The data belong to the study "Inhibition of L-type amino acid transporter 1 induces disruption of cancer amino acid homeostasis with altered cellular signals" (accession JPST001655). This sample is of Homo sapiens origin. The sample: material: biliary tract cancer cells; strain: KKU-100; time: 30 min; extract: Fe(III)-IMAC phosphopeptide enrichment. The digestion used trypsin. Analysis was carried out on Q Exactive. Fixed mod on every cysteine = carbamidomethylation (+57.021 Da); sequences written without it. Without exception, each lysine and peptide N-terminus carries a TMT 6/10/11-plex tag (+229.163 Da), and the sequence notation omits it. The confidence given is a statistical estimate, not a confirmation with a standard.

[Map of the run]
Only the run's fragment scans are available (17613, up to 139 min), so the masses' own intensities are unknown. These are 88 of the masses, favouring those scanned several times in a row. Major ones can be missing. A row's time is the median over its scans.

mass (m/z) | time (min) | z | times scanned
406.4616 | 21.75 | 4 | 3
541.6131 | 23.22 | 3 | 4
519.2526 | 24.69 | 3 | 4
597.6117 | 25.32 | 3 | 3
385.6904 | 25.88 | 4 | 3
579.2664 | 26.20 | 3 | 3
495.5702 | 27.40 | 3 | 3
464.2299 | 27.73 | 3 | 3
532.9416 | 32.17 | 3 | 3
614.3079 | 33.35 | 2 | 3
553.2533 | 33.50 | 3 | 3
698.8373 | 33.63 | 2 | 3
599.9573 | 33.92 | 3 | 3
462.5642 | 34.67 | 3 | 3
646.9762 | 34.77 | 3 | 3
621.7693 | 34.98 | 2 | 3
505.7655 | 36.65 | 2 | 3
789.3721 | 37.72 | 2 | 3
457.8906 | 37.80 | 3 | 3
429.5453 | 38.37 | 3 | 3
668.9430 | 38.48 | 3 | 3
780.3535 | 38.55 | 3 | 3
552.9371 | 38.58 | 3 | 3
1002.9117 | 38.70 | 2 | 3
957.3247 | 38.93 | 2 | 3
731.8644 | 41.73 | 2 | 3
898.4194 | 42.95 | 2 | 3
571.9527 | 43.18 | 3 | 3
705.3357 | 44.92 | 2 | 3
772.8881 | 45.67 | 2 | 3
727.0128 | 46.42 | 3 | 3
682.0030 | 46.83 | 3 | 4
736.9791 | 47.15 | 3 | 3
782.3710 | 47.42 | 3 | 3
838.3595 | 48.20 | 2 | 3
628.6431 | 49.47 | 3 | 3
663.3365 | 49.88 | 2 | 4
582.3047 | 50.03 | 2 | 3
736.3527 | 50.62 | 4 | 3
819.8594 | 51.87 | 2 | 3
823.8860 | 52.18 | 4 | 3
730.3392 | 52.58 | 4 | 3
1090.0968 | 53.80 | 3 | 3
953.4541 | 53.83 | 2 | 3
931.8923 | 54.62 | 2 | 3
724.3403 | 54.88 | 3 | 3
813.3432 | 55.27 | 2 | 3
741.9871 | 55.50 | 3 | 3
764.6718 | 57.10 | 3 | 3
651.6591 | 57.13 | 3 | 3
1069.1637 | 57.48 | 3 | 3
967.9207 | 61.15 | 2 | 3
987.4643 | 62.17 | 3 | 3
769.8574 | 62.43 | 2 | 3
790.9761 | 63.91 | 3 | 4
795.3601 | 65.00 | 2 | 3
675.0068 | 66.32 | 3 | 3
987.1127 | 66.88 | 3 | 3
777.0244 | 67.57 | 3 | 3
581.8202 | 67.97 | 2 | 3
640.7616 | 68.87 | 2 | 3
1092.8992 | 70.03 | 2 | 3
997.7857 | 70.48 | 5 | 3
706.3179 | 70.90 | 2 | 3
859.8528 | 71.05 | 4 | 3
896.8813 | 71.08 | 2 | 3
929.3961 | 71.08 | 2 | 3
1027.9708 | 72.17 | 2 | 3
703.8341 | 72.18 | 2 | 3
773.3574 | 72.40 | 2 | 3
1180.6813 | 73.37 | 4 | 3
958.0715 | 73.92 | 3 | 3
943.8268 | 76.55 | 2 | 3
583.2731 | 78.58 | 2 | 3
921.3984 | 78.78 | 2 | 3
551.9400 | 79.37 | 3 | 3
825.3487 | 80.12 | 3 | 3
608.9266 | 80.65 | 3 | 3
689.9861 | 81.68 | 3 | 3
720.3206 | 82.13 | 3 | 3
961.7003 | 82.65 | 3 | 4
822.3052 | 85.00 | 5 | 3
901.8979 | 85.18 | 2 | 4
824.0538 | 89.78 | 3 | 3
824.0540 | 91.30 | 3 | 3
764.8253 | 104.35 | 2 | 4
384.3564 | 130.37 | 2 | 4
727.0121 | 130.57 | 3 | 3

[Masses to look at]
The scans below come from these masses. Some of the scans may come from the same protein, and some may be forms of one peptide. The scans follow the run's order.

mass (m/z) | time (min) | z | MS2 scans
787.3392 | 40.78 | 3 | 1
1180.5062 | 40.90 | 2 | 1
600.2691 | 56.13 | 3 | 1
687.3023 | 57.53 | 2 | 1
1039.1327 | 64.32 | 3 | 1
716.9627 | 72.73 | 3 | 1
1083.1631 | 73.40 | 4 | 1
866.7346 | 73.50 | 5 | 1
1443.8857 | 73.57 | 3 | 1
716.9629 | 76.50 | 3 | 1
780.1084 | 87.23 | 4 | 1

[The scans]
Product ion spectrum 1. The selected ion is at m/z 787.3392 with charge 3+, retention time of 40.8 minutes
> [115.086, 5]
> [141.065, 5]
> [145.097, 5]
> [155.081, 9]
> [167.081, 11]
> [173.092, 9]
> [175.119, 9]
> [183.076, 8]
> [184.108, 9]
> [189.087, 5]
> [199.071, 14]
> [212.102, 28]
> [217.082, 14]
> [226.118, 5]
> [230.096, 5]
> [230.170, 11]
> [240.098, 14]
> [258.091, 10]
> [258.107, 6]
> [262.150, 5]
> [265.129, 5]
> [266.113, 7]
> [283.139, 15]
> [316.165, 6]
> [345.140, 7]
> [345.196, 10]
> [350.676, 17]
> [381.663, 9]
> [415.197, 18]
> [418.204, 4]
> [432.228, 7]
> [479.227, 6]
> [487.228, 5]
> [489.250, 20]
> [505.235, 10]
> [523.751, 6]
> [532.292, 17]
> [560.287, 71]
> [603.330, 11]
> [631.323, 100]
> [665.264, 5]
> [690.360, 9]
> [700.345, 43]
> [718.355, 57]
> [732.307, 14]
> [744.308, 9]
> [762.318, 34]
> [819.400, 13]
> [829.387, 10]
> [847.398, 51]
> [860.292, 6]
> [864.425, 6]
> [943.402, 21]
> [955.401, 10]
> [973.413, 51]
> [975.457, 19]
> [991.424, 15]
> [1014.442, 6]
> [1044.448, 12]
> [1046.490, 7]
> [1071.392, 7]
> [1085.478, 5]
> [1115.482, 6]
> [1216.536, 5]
Assignments: 175.119 y1 +R, 262.150 y2 +S, 860.292 y7, 1071.392 y9 +PN, 345.196 b1 +D, 432.228 b2 +S, 489.250 b3 +G, 560.287 b4 +A, 631.323 b5 +A, 718.355 b6 +S, 847.398 b7 +E, 975.457 b8 +Q, 1046.490 b9 +A, 418.204 y4-98, 505.235 y5-98, 665.264 y6-98, 762.318 y7-98, 381.663 y7-98^2, 973.413 y9-98, 1044.448 y10-98, 1115.482 y11-98, 1216.536 y12-98, 700.345 b6-18, 829.387 b7-18, 532.292 a4, 603.330 a5, 690.360 a6, 819.400 a7, 145.097 int AT-28, 155.081 int AT-18, 173.092 int AT, 184.108 int PN-28, 189.087 int SE-28, 199.071 int SE-18, 212.102 int PN, 217.082 int SE, 230.096 int PC-28, 240.098 int EQ-18, 258.091 int PC, 258.107 int EQ, 283.139 int APN, 345.140 int SEQ, 230.170 whole tag
ID: DSGAASEQATAAPNPCSSS[Phospho]SR
ID confidence: toss-up, 50%
Could also be: DSGAASEQATAAPNPCSS[Phospho]SSR - long shot, 35%; DSGAASEQATAAPNPCS[Phospho]SSSR - long shot, 5%; DSGAASEQATAAPNPCSSSS[Phospho]R - long shot, 5%
These differ only in where the modification sits.

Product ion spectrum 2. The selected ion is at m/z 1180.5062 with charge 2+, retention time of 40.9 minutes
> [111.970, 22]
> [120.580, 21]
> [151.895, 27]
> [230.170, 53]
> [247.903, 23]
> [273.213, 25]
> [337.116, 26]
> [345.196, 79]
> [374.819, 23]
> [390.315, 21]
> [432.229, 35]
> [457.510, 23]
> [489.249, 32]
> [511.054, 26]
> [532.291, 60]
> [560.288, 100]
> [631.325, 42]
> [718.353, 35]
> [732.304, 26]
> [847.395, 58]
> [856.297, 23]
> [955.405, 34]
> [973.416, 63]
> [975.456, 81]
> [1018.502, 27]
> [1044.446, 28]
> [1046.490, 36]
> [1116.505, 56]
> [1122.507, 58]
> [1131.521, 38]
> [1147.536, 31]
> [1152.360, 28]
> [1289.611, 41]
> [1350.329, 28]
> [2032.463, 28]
Assignments: 345.196 b1 +D, 432.229 b2 +S, 489.249 b3 +G, 560.288 b4 +A, 631.325 b5 +A, 718.353 b6 +S, 847.395 b7 +E, 975.456 b8 +Q, 1046.490 b9 +A, 1147.536 b10 +T, 1289.611 b12 +AA, 973.416 y9-98, 1044.446 y10-98, 532.291 a4, 1018.502 a9, 1131.521 precursor-98^2, 230.170 whole tag
ID: DSGAASEQATAAPNPCSSS[Phospho]SR
ID confidence: long shot, 30%
Could also be: DSGAASEQATAAPNPCS[Phospho]SSSR - long shot, 25%; DSGAASEQATAAPNPCSS[Phospho]SSR - long shot, 25%; DSGAASEQATAAPNPCSSSS[Phospho]R - long shot, 20%
These differ only in where the modification sits.

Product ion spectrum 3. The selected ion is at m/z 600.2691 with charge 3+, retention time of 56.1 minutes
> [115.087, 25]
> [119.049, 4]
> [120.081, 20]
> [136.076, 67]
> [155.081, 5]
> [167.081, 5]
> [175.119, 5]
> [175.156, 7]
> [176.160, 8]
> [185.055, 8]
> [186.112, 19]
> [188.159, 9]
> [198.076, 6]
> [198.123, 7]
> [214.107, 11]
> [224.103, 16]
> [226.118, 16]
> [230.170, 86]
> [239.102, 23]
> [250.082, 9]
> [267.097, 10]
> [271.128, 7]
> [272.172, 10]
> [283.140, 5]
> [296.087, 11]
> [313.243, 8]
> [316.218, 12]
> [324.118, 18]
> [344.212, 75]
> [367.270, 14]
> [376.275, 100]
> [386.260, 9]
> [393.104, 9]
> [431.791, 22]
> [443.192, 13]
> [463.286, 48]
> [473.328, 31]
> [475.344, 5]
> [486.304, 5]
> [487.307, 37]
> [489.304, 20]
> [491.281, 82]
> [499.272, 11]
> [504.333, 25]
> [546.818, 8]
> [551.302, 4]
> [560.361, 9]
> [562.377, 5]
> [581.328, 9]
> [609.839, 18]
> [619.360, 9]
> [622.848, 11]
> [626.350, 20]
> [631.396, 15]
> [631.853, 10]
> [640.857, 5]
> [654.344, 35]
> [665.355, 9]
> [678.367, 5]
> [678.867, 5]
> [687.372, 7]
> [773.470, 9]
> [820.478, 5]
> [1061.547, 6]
Assignments: 376.275 y1 +K, 504.333 y2 +Q, 619.360 y3 +D, 344.212 b1 +N, 491.281 b2 +F, 654.344 b3 +Y, 487.307 y2-17, 316.218 a1, 463.286 a2, 626.350 a3, 120.081 F immonium, 136.076 Y immonium, 230.170 whole tag
ID: NFYES[Phospho]DDDQK
ID confidence: near certain, 98%
Could also be: none in contention

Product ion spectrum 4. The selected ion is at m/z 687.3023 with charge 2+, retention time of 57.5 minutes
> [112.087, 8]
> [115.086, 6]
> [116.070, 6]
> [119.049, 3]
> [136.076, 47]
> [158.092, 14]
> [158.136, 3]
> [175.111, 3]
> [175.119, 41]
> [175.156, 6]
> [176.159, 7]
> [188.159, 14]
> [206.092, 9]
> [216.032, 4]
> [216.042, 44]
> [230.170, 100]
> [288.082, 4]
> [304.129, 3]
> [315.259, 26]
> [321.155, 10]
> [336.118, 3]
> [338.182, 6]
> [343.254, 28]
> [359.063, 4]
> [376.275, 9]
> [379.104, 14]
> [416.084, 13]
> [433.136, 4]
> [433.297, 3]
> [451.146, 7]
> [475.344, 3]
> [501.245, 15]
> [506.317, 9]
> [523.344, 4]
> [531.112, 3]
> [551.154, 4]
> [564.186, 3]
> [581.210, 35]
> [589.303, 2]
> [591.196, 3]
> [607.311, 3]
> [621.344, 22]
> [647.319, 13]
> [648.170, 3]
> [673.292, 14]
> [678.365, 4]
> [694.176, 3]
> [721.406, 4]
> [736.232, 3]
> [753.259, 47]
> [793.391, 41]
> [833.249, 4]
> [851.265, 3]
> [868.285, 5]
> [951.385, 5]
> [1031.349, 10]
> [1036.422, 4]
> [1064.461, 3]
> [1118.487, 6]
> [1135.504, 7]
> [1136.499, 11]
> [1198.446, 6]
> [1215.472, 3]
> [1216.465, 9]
Assignments: 175.119 y1 +R, 868.285 y6, 1031.349 y7 +Y, 343.254 b1 +I, 506.317 b2 +Y, 158.092 y1-17, 851.265 y6-17, 315.259 a1, 112.087 R-17 immonium, 136.076 Y immonium, 230.170 whole tag
ID: IYET[Phospho]TTT[Phospho]R
ID confidence: long shot, 25%
Could also be: IYET[Phospho]T[Phospho]TTR - long shot, 20%; IYETT[Phospho]TT[Phospho]R - long shot, 15%; IYET[Phospho]TT[Phospho]TR - long shot, 15%
These differ only in where the modification sits.

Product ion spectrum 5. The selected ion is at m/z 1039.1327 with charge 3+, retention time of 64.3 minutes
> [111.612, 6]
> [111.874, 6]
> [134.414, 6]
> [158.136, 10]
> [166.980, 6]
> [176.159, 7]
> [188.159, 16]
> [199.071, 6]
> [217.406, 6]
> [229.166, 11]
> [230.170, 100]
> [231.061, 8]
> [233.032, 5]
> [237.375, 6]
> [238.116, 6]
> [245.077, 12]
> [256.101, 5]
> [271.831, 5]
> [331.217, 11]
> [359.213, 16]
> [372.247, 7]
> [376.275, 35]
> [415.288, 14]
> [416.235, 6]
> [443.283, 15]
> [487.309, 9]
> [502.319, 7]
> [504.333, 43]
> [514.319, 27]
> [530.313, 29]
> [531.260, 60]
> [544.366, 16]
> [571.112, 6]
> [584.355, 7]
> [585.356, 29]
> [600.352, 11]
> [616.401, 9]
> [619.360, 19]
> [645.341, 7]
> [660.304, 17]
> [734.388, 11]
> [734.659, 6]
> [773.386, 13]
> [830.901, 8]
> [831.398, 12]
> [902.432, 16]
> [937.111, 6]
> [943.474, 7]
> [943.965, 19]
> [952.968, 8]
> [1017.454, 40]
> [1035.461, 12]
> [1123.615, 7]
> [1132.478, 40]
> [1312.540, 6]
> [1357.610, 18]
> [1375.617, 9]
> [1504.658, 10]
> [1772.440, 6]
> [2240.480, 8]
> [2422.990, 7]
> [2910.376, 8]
Assignments: 376.275 y1 +K, 504.333 y2 +Q, 619.360 y3 +D, 734.388 y4 +D, 359.213 b1 +E, 416.235 b2 +G, 531.260 b3 +D, 660.304 b4 +E, 773.386 b5 +L, 902.432 b6 +E, 1017.454 b7 +D, 487.309 y2-17, 831.398 y5-18, 1357.610 y9-98, 943.474 y12-98^2, 331.217 a1, 230.170 whole tag
ID: EGDELEDNGKNFYES[Phospho]DDDQK via the M+1 peak
ID confidence: likely, 65%
Could also be: EGDELEDN[Deamidated]GKNFY[Phospho]ESDDDQK - long shot, 30%

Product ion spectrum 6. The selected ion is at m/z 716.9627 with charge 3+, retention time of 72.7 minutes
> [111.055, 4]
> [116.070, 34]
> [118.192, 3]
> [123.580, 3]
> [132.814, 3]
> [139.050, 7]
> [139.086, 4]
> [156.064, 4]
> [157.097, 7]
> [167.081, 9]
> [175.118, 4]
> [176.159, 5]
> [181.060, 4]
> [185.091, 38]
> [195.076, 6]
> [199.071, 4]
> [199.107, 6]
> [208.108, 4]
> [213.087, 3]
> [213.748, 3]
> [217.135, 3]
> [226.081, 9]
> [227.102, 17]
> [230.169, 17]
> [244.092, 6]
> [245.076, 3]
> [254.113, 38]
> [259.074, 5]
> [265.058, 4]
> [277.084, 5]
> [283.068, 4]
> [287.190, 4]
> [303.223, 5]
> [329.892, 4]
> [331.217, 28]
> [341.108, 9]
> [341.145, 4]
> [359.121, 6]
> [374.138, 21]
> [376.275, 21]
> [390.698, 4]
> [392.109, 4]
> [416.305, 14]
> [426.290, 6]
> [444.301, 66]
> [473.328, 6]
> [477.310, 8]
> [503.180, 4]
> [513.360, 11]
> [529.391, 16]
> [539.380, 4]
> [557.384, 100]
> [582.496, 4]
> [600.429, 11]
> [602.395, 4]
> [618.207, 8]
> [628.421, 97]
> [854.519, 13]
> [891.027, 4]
Assignments: 116.070 y1 +P, 283.068 y2 +S[Phospho], 331.217 b1 +T, 444.301 b2 +L, 557.384 b3 +L, 628.421 b4 +A, 854.519 b6 +PE, 185.091 y2-98, 265.058 y2-18, 426.290 b2-18, 303.223 a1, 416.305 a2, 529.391 a3, 600.429 a4, 199.107 int PE-28, 226.081 int NE-18, 227.102 int PE, 244.092 int NE, 245.076 int ED, 259.074 int EM[Oxidation]-18, 277.084 int EM[Oxidation], 341.108 int EDN-18, 359.121 int EDN, 374.138 int PEM[Oxidation], 392.109 int M[Oxidation]ED, 503.180 int PEM[Oxidation]E, 618.207 int PEM[Oxidation]ED, 230.169 whole tag
ID: TLLAPEM[Oxidation]EDNEMSCS[Phospho]P
ID confidence: toss-up, 55%
Could also be: TLLAPEMEDNEM[Oxidation]SCS[Phospho]P - long shot, 35%
These differ only in where the modification sits.

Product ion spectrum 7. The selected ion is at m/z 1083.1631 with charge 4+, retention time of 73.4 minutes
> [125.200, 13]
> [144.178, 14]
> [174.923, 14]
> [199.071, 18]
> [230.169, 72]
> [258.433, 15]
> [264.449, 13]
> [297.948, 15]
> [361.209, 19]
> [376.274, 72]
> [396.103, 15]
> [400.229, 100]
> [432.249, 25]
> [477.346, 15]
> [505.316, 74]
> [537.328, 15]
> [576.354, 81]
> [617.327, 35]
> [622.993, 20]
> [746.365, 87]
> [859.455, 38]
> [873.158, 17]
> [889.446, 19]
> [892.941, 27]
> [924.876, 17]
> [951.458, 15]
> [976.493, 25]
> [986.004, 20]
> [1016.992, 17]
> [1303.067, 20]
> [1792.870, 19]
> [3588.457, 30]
Assignments: 376.274 y1 +K, 505.316 y2 +E, 576.354 y3 +A, 361.209 b1 +M, 432.249 b2 +A, 617.327 b4 +GQ, 746.365 b5 +E, 859.455 b6 +I, 892.941 b14^2, 889.446 y6-98, 230.169 whole tag
ID: MAGQEIPEEGREVEEFS[Phospho]EDDDEDDS[Phospho]DDS[Phospho]EAEK
ID confidence: likely, 75%
Could also be: none in contention

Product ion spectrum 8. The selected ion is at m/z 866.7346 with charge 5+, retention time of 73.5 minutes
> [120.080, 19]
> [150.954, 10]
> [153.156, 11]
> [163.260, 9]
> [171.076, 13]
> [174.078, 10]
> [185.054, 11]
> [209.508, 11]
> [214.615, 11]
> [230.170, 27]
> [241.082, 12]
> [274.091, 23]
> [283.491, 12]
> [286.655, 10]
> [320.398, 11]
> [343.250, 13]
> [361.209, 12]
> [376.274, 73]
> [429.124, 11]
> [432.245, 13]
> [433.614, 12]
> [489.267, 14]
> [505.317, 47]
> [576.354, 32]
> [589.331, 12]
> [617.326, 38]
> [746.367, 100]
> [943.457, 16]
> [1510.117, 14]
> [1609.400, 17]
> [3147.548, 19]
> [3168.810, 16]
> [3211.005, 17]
Assignments: 376.274 y1 +K, 505.317 y2 +E, 576.354 y3 +A, 361.209 b1 +M, 432.245 b2 +A, 489.267 b3 +G, 617.326 b4 +Q, 746.367 b5 +E, 589.331 a4, 120.080 F immonium, 230.170 whole tag
ID: MAGQEIPEEGREVEEFS[Phospho]EDDDEDDS[Phospho]DDS[Phospho]EAEK
ID confidence: toss-up, 60%
Could also be: none in contention

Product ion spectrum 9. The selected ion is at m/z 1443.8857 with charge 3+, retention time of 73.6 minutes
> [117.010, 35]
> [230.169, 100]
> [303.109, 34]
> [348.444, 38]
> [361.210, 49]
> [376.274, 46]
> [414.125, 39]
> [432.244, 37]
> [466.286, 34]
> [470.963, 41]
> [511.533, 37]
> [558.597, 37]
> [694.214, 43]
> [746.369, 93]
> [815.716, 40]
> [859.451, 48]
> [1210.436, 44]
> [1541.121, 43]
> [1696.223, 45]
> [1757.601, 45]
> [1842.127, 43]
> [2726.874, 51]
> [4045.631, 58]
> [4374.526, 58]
Assignments: 376.274 y1 +K, 361.210 b1 +M, 432.244 b2 +A, 746.369 b5 +GQE, 859.451 b6 +I, 230.169 whole tag
ID: MAGQEIPEEGREVEEFS[Phospho]EDDDEDDS[Phospho]DDS[Phospho]EAEK
ID confidence: long shot, 35%
Could also be: none in contention

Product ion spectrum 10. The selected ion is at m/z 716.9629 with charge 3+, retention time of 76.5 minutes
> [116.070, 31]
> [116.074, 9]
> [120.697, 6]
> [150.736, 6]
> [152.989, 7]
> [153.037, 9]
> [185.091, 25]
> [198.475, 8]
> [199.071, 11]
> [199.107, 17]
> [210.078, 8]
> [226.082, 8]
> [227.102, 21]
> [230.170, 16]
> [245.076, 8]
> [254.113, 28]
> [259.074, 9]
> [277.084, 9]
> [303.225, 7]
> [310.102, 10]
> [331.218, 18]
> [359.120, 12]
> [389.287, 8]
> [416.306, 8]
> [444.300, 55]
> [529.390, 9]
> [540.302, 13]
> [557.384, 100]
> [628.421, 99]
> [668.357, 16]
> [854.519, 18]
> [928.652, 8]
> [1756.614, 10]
Assignments: 116.070 y1 +P, 331.218 b1 +T, 444.300 b2 +L, 557.384 b3 +L, 628.421 b4 +A, 854.519 b6 +PE, 185.091 y2-98, 303.225 a1, 416.306 a2, 529.390 a3, 199.107 int PE-28, 227.102 int PE, 245.076 int ED, 259.074 int EM[Oxidation]-18, 277.084 int EM[Oxidation], 359.120 int EDN, 230.170 whole tag
ID: TLLAPEM[Oxidation]EDNEMSCS[Phospho]P
ID confidence: likely, 75%
Could also be: TLLAPEM[Oxidation]EDNEMS[Phospho]CSP - long shot, 10%; TLLAPEMEDNEM[Oxidation]S[Phospho]CSP - long shot, 5%
These differ only in where the modification sits.

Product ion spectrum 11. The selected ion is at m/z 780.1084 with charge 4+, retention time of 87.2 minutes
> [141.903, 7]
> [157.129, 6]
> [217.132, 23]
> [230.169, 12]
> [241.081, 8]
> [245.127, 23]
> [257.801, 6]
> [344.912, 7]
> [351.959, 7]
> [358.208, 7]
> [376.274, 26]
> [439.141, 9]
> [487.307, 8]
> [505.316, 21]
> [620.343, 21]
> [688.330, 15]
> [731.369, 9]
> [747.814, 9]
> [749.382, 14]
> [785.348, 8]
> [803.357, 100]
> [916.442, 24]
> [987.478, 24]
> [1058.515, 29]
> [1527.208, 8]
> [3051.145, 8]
Assignments: 376.274 y1 +K, 505.316 y2 +E, 620.343 y3 +D, 749.382 y4 +E, 688.330 b4, 803.357 b5 +D, 916.442 b6 +L, 987.478 b7 +A, 1058.515 b8 +A, 487.307 y2-18, 731.369 y4-18, 785.348 b5-18, 217.132 int PF-28, 245.127 int PF, 358.208 int PFL, 230.169 whole tag
ID: AEEEDLAAVPFLAS[Phospho]DNEEEEDEK
ID confidence: very likely, 90%
Could also be: none in contention

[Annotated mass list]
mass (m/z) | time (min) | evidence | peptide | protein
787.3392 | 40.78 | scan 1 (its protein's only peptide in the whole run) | DSGAASEQATAAPNPCSSS[Phospho]SR (site uncertain) | LMF2 (rests on one peptide)
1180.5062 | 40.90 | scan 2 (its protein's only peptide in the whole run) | DSGAASEQATAAPNPCSSS[Phospho]SR (site uncertain) | LMF2 (rests on one peptide)
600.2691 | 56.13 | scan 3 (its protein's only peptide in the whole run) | NFYES[Phospho]DDDQK | AP3B1 (rests on one peptide)
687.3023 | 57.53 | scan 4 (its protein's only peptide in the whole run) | IYET[Phospho]TTT[Phospho]R (only a guess) | NEB, if the peptide is right (rests on one peptide)
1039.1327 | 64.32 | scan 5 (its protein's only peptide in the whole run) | EGDELEDNGKNFYES[Phospho]DDDQK via the M+1 peak (modification uncertain) | AP3B1 (rests on one peptide)
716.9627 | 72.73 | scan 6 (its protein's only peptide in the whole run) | TLLAPEM[Oxidation]EDNEMSCS[Phospho]P (site uncertain) | FTSJ1 (rests on one peptide)
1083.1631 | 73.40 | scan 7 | MAGQEIPEEGREVEEFS[Phospho]EDDDEDDS[Phospho]DDS[Phospho]EAEK (uncertain) | WBP11, if the peptide is right
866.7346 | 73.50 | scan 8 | MAGQEIPEEGREVEEFS[Phospho]EDDDEDDS[Phospho]DDS[Phospho]EAEK (uncertain) | WBP11, if the peptide is right
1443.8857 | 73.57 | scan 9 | MAGQEIPEEGREVEEFS[Phospho]EDDDEDDS[Phospho]DDS[Phospho]EAEK (only a guess) | WBP11, if the peptide is right
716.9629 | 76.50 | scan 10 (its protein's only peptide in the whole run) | TLLAPEM[Oxidation]EDNEMSCS[Phospho]P (site uncertain) | FTSJ1 (rests on one peptide)
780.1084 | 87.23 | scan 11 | AEEEDLAAVPFLAS[Phospho]DNEEEEDEK | HERC2

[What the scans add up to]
- Scans 3 and 5: 2 peptides of AP-3 complex subunit beta-1 (AP3B1, O00203). These scans cover residues 262-281 of its 1094 residues.